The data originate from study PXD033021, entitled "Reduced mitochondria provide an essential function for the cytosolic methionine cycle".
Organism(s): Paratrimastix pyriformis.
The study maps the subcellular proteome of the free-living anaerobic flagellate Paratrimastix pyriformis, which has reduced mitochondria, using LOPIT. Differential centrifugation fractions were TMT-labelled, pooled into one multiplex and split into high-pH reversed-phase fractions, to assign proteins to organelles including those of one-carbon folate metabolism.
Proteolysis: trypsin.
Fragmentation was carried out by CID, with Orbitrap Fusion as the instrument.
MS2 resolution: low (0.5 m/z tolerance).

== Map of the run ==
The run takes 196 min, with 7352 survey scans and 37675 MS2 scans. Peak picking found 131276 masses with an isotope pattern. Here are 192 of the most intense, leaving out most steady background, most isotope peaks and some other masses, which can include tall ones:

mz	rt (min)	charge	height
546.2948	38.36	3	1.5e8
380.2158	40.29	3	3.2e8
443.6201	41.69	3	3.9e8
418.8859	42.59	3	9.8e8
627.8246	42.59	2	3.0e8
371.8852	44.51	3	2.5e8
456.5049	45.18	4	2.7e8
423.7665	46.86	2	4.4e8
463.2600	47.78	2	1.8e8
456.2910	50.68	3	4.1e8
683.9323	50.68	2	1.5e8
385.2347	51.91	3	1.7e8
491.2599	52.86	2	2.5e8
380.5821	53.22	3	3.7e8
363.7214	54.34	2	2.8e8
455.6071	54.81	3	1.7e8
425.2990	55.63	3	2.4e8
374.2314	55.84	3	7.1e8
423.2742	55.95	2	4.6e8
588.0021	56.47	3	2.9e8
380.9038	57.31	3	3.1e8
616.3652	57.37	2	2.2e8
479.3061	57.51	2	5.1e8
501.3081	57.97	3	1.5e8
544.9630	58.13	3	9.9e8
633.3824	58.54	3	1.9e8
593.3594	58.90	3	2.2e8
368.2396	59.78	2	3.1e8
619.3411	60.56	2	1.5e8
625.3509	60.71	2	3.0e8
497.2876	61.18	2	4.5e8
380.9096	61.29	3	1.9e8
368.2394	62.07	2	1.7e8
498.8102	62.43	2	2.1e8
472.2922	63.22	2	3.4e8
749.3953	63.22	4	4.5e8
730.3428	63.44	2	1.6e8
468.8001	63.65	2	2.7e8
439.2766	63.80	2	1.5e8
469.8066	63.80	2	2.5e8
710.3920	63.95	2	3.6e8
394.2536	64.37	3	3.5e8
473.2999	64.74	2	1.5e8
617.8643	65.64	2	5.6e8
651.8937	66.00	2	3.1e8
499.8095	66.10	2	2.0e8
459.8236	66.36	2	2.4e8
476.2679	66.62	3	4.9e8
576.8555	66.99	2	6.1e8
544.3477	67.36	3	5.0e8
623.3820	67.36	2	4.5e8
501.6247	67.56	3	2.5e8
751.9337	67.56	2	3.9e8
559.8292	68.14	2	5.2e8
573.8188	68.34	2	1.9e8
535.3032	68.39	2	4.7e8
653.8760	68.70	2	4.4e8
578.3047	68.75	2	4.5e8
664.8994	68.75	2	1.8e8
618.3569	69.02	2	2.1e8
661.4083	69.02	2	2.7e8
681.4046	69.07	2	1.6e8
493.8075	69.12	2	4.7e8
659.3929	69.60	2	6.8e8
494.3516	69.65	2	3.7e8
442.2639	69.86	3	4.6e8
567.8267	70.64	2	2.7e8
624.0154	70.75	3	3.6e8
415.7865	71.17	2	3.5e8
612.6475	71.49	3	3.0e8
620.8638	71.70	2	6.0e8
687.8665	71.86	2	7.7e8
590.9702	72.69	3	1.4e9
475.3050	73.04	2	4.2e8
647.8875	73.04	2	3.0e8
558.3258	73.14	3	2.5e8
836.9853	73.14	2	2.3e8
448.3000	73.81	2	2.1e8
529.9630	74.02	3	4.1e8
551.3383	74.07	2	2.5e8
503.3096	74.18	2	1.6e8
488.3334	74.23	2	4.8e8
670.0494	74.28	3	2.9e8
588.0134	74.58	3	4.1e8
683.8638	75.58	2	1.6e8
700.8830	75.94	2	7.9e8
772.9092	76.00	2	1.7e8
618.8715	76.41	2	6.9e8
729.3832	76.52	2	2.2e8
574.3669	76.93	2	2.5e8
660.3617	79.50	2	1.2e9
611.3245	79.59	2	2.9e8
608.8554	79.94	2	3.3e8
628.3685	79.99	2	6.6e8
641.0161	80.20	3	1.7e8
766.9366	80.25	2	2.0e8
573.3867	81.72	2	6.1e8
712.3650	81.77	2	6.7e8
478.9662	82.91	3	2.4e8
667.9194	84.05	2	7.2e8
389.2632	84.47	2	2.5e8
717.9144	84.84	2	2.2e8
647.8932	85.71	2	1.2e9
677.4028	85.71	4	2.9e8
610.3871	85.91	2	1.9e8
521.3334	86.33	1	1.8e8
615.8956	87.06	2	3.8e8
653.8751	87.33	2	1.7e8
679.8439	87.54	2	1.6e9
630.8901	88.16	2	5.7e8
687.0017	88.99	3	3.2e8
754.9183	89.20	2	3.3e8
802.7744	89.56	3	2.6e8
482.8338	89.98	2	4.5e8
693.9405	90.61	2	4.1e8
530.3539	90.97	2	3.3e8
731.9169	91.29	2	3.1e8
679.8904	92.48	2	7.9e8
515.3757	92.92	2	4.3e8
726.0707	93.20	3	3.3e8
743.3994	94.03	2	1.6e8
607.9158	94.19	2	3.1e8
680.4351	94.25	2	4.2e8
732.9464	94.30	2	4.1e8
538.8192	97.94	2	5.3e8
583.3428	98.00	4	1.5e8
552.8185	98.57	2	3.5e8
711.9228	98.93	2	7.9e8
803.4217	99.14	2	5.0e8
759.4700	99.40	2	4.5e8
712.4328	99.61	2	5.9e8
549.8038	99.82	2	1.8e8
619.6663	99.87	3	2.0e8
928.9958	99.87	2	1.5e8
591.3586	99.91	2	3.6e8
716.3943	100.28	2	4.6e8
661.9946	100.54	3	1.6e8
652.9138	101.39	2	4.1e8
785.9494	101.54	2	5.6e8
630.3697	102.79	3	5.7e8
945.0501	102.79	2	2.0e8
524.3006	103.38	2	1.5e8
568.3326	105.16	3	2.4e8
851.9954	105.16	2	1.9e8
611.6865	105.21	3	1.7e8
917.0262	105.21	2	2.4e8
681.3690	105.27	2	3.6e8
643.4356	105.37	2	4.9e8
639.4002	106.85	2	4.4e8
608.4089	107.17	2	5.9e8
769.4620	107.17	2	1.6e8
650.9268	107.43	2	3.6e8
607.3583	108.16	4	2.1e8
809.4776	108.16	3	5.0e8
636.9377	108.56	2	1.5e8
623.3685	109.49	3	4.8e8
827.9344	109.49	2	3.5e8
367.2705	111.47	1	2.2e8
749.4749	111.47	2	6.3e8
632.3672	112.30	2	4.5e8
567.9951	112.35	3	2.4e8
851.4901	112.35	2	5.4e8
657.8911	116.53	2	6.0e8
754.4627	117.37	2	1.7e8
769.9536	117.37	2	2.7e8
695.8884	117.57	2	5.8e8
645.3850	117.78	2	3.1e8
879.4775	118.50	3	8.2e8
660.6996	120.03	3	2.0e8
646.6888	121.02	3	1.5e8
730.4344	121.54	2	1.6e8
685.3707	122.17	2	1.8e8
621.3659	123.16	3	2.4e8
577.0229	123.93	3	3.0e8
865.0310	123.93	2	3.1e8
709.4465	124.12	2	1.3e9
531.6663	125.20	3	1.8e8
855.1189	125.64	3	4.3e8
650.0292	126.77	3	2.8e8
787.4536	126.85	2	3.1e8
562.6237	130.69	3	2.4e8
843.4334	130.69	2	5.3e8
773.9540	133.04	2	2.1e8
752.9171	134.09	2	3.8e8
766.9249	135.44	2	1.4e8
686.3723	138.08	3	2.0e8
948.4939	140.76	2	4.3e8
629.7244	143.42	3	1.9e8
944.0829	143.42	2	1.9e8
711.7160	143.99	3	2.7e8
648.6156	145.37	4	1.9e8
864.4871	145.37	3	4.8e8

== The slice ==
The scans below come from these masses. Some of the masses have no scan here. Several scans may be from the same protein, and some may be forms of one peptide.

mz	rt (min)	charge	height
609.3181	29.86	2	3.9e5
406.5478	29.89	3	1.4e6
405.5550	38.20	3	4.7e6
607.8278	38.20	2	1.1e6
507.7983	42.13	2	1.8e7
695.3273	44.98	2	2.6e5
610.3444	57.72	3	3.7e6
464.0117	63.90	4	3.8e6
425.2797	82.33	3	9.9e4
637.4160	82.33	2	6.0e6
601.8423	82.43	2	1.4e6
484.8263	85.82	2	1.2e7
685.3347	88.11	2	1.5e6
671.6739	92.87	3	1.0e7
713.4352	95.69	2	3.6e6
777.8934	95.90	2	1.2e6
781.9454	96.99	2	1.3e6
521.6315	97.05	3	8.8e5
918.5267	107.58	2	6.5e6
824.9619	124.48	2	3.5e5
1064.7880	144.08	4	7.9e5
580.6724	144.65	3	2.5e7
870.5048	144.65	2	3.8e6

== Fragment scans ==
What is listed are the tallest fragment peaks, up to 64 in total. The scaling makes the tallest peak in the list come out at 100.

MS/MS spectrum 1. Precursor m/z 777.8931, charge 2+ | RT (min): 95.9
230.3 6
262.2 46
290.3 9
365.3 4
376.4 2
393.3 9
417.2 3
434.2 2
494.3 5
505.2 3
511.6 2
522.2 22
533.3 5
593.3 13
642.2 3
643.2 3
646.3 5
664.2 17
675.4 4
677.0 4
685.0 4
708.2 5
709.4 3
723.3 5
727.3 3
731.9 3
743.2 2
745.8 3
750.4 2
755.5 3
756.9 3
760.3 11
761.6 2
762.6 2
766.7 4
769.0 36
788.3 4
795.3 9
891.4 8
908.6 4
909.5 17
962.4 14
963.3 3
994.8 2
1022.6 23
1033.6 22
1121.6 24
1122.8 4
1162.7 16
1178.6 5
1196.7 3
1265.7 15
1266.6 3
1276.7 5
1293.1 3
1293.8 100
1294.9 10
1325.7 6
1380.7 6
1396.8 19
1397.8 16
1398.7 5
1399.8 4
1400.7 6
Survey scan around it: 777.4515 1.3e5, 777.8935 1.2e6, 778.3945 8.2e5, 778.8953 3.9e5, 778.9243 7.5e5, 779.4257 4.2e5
ID: [+229.1629]-YEAAMNLVGDSR
ID confidence: firm
Identified fragments: 1293.8 (b10); 262.2 (y2); 769.0 (precursor-H2O^2+); 1121.6 (b8); 1022.6 (b7); 1033.6 (y10); 522.2 (b2); 664.2 (b4); 909.5 (b6); 1162.7 (y11); 1265.7 (a10); 962.4 (y9); 593.3 (b3); 760.3 (y7); 1294.9 (b10 isotope); 393.3 (b1); 795.3 (b5); 891.4 (y8); 1380.7 (b11); 1276.7 (b10-NH3); 494.3 (a2); 533.3 (y5); 1178.6 (b9); 365.3 (a1); 1122.8 (b8 isotope); 963.3 (y9 isotope); 417.2 (y4-NH3); 434.2 (y4)

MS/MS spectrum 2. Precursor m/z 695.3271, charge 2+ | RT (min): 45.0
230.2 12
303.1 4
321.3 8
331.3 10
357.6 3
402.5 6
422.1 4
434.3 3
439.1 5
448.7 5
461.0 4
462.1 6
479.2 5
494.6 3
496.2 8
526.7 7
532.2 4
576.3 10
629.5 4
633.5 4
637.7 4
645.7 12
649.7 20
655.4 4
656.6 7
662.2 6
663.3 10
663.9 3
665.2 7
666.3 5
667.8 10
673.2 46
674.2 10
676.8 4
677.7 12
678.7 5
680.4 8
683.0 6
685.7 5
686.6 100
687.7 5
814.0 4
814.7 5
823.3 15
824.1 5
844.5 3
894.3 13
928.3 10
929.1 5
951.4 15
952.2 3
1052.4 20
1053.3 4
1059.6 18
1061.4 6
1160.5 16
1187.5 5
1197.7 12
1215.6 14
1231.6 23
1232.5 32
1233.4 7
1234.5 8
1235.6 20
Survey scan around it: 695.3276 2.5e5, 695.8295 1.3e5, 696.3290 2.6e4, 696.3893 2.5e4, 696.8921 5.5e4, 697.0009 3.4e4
ID: [+229.1629]-TMNSC[+57.0215]AGTYR
ID confidence: firm
Identified fragments: 686.6 (precursor-H2O^2+); 1052.4 (b8); 951.4 (b7); 823.3 (b5); 1215.6 (b9); 894.3 (b6); 331.3 (b1); 928.3 (y8); 576.3 (b3); 663.3 (b4); 496.2 (y4); 462.1 (b2); 479.2 (y4-NH3); 439.1 (y3); 824.1 (b5 isotope); 1187.5 (a9); 422.1 (y3-NH3); 303.1 (a1); 1053.3 (b8 isotope); 434.3 (a2)

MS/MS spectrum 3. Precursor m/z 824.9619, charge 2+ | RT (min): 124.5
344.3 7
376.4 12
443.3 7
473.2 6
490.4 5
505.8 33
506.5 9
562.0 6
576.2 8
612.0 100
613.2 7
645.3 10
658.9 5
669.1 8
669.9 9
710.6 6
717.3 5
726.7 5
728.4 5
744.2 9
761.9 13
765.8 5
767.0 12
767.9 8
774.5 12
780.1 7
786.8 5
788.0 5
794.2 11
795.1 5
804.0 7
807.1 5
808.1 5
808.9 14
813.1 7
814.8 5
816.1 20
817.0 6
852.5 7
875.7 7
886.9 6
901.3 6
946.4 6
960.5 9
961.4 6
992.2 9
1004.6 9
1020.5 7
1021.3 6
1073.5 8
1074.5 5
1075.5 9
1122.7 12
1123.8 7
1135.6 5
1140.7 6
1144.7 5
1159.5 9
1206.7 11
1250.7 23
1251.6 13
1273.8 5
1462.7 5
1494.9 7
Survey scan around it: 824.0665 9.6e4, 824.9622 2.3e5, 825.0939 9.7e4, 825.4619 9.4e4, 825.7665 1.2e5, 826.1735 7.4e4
ID: [+229.1629]-NVMAEWLAEK[+229.1629]
ID confidence: firm
Identified fragments: 505.8 (y2); 816.1 (precursor-H2O^2+); 774.5 (b5); 376.4 (y1); 1206.7 (y8); 645.3 (b4); 1004.6 (y6); 1075.5 (y7); 960.5 (b6); 576.2 (y3); 1073.5 (b7); 443.3 (b2); 875.7 (y5); 344.3 (b1); 961.4 (b6 isotope); 1273.8 (b9); 1144.7 (b8); 1074.5 (b7 isotope)

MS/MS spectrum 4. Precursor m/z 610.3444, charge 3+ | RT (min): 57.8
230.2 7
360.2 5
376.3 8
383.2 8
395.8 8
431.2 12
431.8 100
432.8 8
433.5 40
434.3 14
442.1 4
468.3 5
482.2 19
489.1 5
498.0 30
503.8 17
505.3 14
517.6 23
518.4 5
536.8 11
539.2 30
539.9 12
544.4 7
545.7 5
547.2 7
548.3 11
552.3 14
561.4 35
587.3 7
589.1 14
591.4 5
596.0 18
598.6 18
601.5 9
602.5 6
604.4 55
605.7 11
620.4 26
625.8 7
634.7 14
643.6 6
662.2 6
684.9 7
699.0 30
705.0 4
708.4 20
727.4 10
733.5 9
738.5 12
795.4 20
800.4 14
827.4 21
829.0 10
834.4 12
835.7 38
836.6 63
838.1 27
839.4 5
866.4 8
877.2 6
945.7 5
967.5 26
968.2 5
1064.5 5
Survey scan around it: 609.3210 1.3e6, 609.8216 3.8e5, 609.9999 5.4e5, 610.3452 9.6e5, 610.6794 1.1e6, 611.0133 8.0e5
ID: [+229.1629]-K[+229.1629]C[+57.0215]DTASFQGK[+229.1629]
ID confidence: firm
Identified fragments: 431.8 (b3^2+); 604.4 (precursor-H2O^3+); 433.5 (y6^2+); 561.4 (y3); 699.0 (b8^2+); 967.5 (y7); 517.6 (b5^2+); 795.4 (y5); 708.4 (y4); 482.2 (b4^2+); 552.3 (b6-H2O^2+); 834.4 (a3); 727.4 (b9^2+); 376.3 (y1); 866.4 (y6); 625.8 (b7-H2O^2+); 587.3 (b1); 544.4 (y3-NH3); 1064.5 (y8-H2O)

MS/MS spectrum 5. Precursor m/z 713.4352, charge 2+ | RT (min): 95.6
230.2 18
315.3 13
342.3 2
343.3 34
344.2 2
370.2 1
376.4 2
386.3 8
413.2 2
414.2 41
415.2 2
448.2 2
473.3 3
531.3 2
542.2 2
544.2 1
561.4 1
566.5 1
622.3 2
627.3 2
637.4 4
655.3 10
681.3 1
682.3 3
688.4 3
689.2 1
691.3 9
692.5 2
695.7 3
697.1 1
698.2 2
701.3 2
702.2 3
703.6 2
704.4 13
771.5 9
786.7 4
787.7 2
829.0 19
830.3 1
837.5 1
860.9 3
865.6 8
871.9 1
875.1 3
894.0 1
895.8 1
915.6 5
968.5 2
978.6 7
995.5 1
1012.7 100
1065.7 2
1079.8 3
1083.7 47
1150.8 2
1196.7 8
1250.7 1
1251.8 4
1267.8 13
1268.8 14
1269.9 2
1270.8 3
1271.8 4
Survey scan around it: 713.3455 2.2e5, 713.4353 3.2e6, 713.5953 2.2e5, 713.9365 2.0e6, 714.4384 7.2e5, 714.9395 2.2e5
ID: [+229.1629]-LAPGSPILTATR
ID confidence: firm
Identified fragments: 1012.7 (y10); 1083.7 (y11); 414.2 (b2); 343.3 (b1); 315.3 (a1); 704.4 (precursor-H2O^2+); 655.3 (b5); 771.5 (y7); 865.6 (b7); 978.6 (b8); 915.6 (y9); 637.4 (b5-H2O); 1251.8 (b11); 1079.8 (b9); 1150.8 (b10); 415.2 (b2 isotope); 561.4 (y5)

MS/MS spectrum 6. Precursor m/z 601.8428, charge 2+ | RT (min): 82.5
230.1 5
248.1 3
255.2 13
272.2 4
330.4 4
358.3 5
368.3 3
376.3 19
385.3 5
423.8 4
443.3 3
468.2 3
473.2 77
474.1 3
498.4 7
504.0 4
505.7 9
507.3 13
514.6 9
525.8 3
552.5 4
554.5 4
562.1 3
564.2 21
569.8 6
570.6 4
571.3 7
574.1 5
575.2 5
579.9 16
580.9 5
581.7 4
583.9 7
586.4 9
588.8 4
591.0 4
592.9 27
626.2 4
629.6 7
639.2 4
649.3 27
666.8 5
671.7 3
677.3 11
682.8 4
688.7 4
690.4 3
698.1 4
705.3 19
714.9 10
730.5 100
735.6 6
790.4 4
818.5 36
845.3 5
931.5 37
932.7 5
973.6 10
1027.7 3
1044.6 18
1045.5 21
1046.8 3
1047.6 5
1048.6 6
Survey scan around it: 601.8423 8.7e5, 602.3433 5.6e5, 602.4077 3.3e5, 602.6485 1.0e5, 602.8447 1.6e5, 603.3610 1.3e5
ID: [+229.1629]-GADTMILPR
ID confidence: firm
Identified fragments: 730.5 (y6); 473.2 (b3); 931.5 (b7); 818.5 (b6); 592.9 (precursor-H2O^2+); 705.3 (b5); 255.2 (y2-NH3); 498.4 (y4); 385.3 (y3); 358.3 (b2); 932.7 (b7 isotope); 272.2 (y2); 368.3 (y3-NH3); 474.1 (b3 isotope)

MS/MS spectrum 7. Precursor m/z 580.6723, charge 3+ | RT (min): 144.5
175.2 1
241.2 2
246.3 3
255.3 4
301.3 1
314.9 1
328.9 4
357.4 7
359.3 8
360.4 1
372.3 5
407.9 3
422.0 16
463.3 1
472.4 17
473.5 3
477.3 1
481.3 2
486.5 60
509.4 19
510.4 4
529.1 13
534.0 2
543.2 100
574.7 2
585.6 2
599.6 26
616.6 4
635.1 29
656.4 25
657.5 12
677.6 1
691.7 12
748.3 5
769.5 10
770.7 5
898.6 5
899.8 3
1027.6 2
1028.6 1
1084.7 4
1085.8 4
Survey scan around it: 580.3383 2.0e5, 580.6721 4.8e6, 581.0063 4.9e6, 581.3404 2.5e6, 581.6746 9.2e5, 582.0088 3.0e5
ID: [+229.1629]-AAHFGEELLALLAR
ID confidence: firm
Identified fragments: 486.5 (b7^2+); 635.1 (b10^2+); 599.6 (b9^2+); 656.4 (b4); 509.4 (b3); 472.4 (y4); 422.0 (b6^2+); 691.7 (b11^2+); 657.5 (b4 isotope); 769.5 (y7); 359.3 (y3); 357.4 (b5^2+); 898.6 (y8); 770.7 (y7 isotope); 372.3 (b2); 255.3 (b3^2+); 510.4 (b3 isotope); 616.6 (y11^2+); 246.3 (y2); 473.5 (y4 isotope); 481.3 (a3); 1027.6 (y9); 360.4 (y3 isotope); 1028.6 (y9 isotope); 175.2 (y1)

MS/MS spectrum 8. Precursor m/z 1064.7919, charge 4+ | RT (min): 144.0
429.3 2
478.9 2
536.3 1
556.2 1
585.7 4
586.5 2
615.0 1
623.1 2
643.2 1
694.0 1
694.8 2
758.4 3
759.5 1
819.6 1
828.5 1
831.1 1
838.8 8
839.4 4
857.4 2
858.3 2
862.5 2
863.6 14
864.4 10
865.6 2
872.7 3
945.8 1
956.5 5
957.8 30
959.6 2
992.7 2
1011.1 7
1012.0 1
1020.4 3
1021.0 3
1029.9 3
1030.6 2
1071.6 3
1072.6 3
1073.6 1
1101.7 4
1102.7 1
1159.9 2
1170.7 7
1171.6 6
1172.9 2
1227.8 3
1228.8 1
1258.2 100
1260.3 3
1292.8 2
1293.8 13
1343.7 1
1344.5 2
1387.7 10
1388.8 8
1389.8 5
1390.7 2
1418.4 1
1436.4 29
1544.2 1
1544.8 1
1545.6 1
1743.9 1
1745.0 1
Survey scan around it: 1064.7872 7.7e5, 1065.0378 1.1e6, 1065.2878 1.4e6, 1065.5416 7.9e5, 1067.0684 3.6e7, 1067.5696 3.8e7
ID: [+229.1629]-QDGIDVVDVGC[+57.0215]PSTAPVDYPVIAQQTC[+57.0215]AELLDHSK[+229.1629]
ID confidence: good
Identified fragments: 863.6 (b15-H2O^2+); 1387.7 (b11); 1388.8 (b11 isotope); 1170.7 (b9); 956.5 (b7); 1101.7 (y17^2+); 839.4 (b6-H2O); 1029.9 (y26^3+); 1071.6 (b8); 1227.8 (b10); 758.4 (b5); 862.5 (y21^3+); 1228.8 (b10 isotope); 1745.0 (b15 isotope); 759.5 (b5 isotope); 1743.9 (b15)

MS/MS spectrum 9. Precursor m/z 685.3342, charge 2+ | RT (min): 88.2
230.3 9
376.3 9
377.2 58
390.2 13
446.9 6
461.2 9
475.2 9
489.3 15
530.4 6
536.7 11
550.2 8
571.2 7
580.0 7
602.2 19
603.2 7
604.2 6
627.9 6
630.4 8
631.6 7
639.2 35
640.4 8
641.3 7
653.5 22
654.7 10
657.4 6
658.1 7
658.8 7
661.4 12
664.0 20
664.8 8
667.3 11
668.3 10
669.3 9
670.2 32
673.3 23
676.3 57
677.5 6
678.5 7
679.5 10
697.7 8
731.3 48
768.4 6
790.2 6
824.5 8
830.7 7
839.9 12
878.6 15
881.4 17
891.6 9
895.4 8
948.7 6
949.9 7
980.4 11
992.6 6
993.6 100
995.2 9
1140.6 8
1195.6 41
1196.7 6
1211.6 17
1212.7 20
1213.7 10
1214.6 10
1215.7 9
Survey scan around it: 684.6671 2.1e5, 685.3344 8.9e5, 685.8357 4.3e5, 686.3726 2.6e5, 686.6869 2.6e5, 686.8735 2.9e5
ID: [+229.1629]-C[+57.0215]VLEFDSDR
ID confidence: firm
Identified fragments: 993.6 (b6); 377.2 (y3); 676.3 (precursor-H2O^2+); 731.3 (b4); 1195.6 (b8); 639.2 (y5); 602.2 (b3); 881.4 (y7); 489.3 (b2); 878.6 (b5); 390.2 (b1); 980.4 (y8); 475.2 (y4-NH3); 461.2 (a2); 640.4 (y5 isotope); 603.2 (b3 isotope); 1196.7 (b8 isotope); 768.4 (y6)

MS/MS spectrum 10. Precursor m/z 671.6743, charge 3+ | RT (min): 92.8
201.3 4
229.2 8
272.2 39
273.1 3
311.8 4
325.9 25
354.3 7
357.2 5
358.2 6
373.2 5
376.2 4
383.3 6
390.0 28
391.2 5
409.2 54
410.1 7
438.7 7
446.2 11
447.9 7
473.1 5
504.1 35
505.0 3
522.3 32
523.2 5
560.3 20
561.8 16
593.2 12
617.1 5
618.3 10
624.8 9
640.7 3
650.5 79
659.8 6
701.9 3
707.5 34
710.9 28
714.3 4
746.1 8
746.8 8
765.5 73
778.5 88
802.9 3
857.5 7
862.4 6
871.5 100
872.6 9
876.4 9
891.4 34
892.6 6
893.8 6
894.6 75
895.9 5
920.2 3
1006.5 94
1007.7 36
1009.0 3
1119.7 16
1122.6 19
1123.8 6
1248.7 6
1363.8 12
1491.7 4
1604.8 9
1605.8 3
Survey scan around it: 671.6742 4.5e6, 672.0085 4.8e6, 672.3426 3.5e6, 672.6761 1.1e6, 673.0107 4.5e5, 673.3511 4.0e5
ID: [+229.1629]-C[+57.0215]PYGALDIEDGAIHPR
ID confidence: firm
Identified fragments: 871.5 (b14^2+); 1006.5 (b7); 778.5 (b5); 650.5 (y6); 894.6 (y8); 765.5 (y7); 409.2 (y3); 272.2 (y2); 707.5 (b4); 891.4 (b6); 522.3 (y4); 710.9 (b11^2+); 390.0 (b5^2+); 325.9 (y6^2+ or b3^2+); 560.3 (b8^2+); 1122.6 (y10); 561.8 (y10^2+); 1119.7 (b8); 1363.8 (y13 or b10); 593.2 (y5); 446.2 (b6^2+); 618.3 (y11^2+); 624.8 (b9^2+); 1604.8 (b13); 876.4 (y8-H2O); 410.1 (y3 isotope); 447.9 (y8^2+); 1248.7 (b9); 892.6 (b6 isotope); 1123.8 (y10 isotope); 383.3 (y7^2+); 523.2 (y4 isotope); 1491.7 (b12); 1605.8 (b13 isotope); 920.2 (b15^2+)

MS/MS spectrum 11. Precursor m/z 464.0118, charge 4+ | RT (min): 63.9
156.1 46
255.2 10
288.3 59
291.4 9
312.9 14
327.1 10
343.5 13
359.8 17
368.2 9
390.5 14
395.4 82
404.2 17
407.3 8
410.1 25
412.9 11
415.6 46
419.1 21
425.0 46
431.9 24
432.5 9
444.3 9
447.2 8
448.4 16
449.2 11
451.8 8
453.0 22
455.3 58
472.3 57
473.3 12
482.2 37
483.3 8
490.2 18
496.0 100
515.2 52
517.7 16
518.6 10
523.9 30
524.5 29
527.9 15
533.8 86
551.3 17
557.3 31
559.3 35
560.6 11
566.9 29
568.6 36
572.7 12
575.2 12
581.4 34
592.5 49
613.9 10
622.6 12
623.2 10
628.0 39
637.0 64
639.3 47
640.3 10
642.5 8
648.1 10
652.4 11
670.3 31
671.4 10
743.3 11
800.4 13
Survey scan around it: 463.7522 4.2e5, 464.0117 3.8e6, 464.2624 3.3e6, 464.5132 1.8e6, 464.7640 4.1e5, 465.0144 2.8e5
ID: [+229.1629]-LEPTHQVTHVNLVH
ID confidence: firm
Identified fragments: 496.0 (b11^3+); 533.8 (b12^3+); 637.0 (b9^2+); 472.3 (b2); 592.5 (y10^2+); 156.1 (y1); 425.0 (b9^3+); 482.2 (y4); 568.6 (b8^2+); 581.4 (y5); 670.3 (b4); 523.9 (y9^2+); 404.2 (b5^2+); 359.8 (y6^2+); 517.7 (b7^2+); 800.4 (b12^2+); 473.3 (b2 isotope); 652.4 (b4-H2O); 743.3 (b11^2+); 255.2 (y2); 671.4 (b4 isotope); 368.2 (y3); 291.4 (y5^2+); 444.3 (a2); 483.3 (y4 isotope); 642.5 (a4)

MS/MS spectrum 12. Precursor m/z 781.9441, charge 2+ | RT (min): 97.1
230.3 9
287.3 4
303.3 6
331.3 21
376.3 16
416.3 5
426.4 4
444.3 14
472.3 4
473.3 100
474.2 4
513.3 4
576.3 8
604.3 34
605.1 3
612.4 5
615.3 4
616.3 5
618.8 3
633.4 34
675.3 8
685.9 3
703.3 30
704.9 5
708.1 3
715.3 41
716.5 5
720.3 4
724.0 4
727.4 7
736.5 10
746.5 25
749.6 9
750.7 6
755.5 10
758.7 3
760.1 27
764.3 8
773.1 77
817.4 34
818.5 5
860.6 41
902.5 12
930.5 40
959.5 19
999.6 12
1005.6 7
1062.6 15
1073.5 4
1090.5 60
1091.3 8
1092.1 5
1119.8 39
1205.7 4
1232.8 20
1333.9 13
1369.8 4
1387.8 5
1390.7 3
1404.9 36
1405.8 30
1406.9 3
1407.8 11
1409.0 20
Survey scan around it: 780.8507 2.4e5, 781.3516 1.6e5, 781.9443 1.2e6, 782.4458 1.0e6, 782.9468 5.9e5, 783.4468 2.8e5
ID: [+229.1629]-TLC[+57.0215]VNLC[+57.0215]PK[+229.1629]
ID confidence: firm
Identified fragments: 473.3 (y2); 773.1 (precursor-H2O^2+); 1090.5 (b7); 860.6 (y5); 930.5 (b6); 1119.8 (y7); 633.4 (y3); 817.4 (b5); 604.3 (b3); 703.3 (b4); 746.5 (y4); 331.3 (b1); 1232.8 (y8); 959.5 (y6); 376.3 (y1); 1062.6 (a7); 444.3 (b2); 902.5 (a6); 1091.3 (b7 isotope); 576.3 (a3); 303.3 (a1); 818.5 (b5 isotope); 416.3 (a2); 616.3 (y3-NH3); 474.2 (y2 isotope); 426.4 (b2-H2O); 1073.5 (b7-NH3); 615.3 (y3-H2O); 605.1 (b3 isotope)

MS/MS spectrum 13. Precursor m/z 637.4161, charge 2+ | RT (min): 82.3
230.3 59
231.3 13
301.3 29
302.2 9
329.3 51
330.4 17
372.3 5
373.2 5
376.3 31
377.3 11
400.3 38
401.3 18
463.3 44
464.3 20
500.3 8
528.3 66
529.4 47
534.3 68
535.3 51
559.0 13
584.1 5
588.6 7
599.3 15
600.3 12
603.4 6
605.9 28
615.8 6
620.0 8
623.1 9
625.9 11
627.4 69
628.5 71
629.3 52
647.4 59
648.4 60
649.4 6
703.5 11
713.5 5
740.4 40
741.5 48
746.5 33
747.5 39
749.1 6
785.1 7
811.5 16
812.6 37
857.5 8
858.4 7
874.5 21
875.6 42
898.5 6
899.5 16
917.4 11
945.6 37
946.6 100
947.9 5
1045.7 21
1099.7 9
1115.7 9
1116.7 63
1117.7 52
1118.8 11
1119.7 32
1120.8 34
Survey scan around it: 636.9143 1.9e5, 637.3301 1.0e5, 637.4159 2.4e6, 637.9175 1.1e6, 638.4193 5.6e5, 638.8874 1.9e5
ID: [+229.1629]-VAQVIASK[+229.1629]
ID confidence: firm
Identified fragments: 628.5 (precursor-H2O^2+); 627.4 (b4); 534.3 (y3); 528.3 (b3); 647.4 (y4); 329.3 (b1); 463.3 (y2); 740.4 (b5); 400.3 (b2); 945.6 (y7); 746.5 (y5); 376.3 (y1); 301.3 (a1); 874.5 (y6); 811.5 (b6); 377.3 (y1 isotope); 500.3 (a3); 857.5 (y6-NH3); 898.5 (b7); 372.3 (a2)

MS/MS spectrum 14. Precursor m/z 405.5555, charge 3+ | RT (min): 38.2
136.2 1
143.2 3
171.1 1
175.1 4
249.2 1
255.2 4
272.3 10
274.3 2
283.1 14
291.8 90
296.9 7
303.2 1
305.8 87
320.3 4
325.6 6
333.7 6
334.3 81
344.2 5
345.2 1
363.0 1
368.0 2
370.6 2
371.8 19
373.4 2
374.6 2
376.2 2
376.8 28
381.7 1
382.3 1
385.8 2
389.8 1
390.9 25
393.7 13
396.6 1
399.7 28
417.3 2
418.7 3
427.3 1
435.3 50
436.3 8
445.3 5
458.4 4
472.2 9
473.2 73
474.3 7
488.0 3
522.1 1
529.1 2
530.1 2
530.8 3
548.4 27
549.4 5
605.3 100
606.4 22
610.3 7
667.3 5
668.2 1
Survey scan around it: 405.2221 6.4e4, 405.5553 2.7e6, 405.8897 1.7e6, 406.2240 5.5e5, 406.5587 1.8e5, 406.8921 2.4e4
ID: [+229.1629]-NEHGIYPR
ID confidence: firm
Identified fragments: 605.3 (y5); 305.8 (b3^2+); 334.3 (b4^2+); 473.2 (b2); 435.3 (y3); 399.7 (precursor-H2O^3+); 548.4 (y4); 390.9 (b5^2+); 606.4 (y5 isotope); 371.8 (y6^2+); 272.3 (y2); 472.2 (b6^2+); 610.3 (b3); 474.3 (b2 isotope); 445.3 (a2); 667.3 (b4); 344.2 (b1); 549.4 (y4 isotope); 175.1 (y1); 668.2 (b4 isotope)

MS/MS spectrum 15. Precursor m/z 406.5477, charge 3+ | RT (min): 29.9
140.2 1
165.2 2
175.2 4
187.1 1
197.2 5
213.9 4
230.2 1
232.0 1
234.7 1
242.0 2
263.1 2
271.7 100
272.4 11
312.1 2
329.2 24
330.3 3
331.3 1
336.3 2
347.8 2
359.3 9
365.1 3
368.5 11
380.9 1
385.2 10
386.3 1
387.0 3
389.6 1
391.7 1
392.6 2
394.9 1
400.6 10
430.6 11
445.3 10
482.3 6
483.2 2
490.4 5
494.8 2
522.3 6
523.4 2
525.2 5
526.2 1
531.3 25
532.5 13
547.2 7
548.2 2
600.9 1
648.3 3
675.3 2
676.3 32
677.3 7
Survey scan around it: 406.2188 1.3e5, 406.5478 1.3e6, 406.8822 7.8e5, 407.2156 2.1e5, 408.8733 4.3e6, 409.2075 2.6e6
ID: [+229.1629]-EMGEGRPGR
ID confidence: firm
Identified fragments: 271.7 (y5^2+); 676.3 (b4); 329.2 (y3); 430.6 (y8^2+); 445.3 (b6^2+); 400.6 (precursor-H2O^3+); 359.3 (b1); 677.3 (b4 isotope); 547.2 (b3); 522.3 (b8^2+); 490.4 (b2); 175.2 (y1); 548.2 (b3 isotope)

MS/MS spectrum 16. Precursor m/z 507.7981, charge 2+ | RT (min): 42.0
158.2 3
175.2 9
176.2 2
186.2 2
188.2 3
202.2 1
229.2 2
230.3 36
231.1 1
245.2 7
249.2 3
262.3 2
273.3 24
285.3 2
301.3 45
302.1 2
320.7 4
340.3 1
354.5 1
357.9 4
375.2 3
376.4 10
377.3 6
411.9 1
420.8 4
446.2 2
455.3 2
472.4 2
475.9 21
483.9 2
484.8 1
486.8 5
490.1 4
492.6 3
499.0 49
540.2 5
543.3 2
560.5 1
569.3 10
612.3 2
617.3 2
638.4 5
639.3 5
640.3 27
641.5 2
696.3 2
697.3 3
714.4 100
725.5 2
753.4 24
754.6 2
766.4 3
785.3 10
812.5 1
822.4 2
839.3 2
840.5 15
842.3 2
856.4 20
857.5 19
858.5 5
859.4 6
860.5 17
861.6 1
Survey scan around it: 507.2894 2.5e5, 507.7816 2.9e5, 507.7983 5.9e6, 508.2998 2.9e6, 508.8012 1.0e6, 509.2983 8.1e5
ID: [+229.1629]-APGNAISR
ID confidence: firm
Identified fragments: 714.4 (y7); 499.0 (precursor-H2O^2+); 301.3 (b1); 640.3 (b5); 273.3 (a1); 753.4 (b6); 840.5 (b7); 569.3 (b4); 175.2 (y1); 245.2 (y2-NH3); 357.9 (y7^2+); 158.2 (y1-NH3); 375.2 (y3); 697.3 (y7-NH3); 446.2 (y4); 725.5 (a6); 641.5 (b5 isotope)

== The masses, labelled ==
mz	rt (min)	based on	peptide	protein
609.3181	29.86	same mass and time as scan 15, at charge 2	[+229.1629]-EMGEGRPGR	protein-tyrosine-phosphatase (A0ABQ8UQ43)
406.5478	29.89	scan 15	[+229.1629]-EMGEGRPGR	protein-tyrosine-phosphatase (A0ABQ8UQ43)
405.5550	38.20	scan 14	[+229.1629]-NEHGIYPR	protein-tyrosine-phosphatase (A0ABQ8UQ43)
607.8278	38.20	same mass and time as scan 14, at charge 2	[+229.1629]-NEHGIYPR	protein-tyrosine-phosphatase (A0ABQ8UQ43)
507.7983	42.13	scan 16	[+229.1629]-APGNAISR	Kinesin-like protein (A0ABQ8UFJ9)
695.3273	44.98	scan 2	[+229.1629]-TMNSC[+57.0215]AGTYR	Phospholipid-transporting ATPase (A0ABQ8UPZ3)
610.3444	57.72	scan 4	[+229.1629]-K[+229.1629]C[+57.0215]DTASFQGK[+229.1629]	Kinesin-like protein (A0ABQ8UFJ9)
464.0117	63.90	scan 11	[+229.1629]-LEPTHQVTHVNLVH	Kinesin-like protein (A0ABQ8UFJ9)
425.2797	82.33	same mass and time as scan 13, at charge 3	[+229.1629]-VAQVIASK[+229.1629]	Kinesin-like protein (A0ABQ8UFJ9)
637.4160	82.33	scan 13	[+229.1629]-VAQVIASK[+229.1629]	Kinesin-like protein (A0ABQ8UFJ9)
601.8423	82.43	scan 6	[+229.1629]-GADTMILPR	Phospholipid-transporting ATPase (A0ABQ8UPZ3)
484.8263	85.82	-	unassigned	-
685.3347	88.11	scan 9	[+229.1629]-C[+57.0215]VLEFDSDR	Phospholipid-transporting ATPase (A0ABQ8UPZ3)
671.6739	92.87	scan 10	[+229.1629]-C[+57.0215]PYGALDIEDGAIHPR	Kinesin-like protein (A0ABQ8UFJ9)
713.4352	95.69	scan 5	[+229.1629]-LAPGSPILTATR	Phospholipid-transporting ATPase (A0ABQ8UPZ3)
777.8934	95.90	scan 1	[+229.1629]-YEAAMNLVGDSR	Phospholipid-transporting ATPase (A0ABQ8UPZ3)
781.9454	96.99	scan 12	[+229.1629]-TLC[+57.0215]VNLC[+57.0215]PK[+229.1629]	Kinesin-like protein (A0ABQ8UFJ9)
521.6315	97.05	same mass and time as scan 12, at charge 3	[+229.1629]-TLC[+57.0215]VNLC[+57.0215]PK[+229.1629]	Kinesin-like protein (A0ABQ8UFJ9)
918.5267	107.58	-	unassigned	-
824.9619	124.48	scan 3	[+229.1629]-NVMAEWLAEK[+229.1629]	Kinesin-like protein (A0ABQ8UFJ9)
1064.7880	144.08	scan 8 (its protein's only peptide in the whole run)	[+229.1629]-QDGIDVVDVGC[+57.0215]PSTAPVDYPVIAQQTC[+57.0215]AELLDHSK[+229.1629]	Ribose 5-phosphate isomerase B (A0ABQ8UER4) (rests on one peptide)
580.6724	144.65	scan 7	[+229.1629]-AAHFGEELLALLAR	Kinesin-like protein (A0ABQ8UFJ9)
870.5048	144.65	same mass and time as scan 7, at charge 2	[+229.1629]-AAHFGEELLALLAR	Kinesin-like protein (A0ABQ8UFJ9)

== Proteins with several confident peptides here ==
- Scans 1, 2, 5, 6 and 9: 5 peptides of Phospholipid-transporting ATPase (PAPYR_5284, A0ABQ8UPZ3). These scans cover residues 194-203, 636-644, 663-683 and 716-727 of its 940 residues.
- Scans 3, 4, 7, 10, 11, 12, 13 and 16: 8 peptides of Kinesin-like protein (PAPYR_8701, A0ABQ8UFJ9). These scans cover residues 672-693, 736-745, 762-771, 808-821, 874-889, 899-907 and 938-945 of its 988 residues.
- Scans 14 and 15: 2 peptides of protein-tyrosine-phosphatase (PAPYR_2310, A0ABQ8UQ43). These scans cover residues 390-398 and 455-462 of its 515 residues.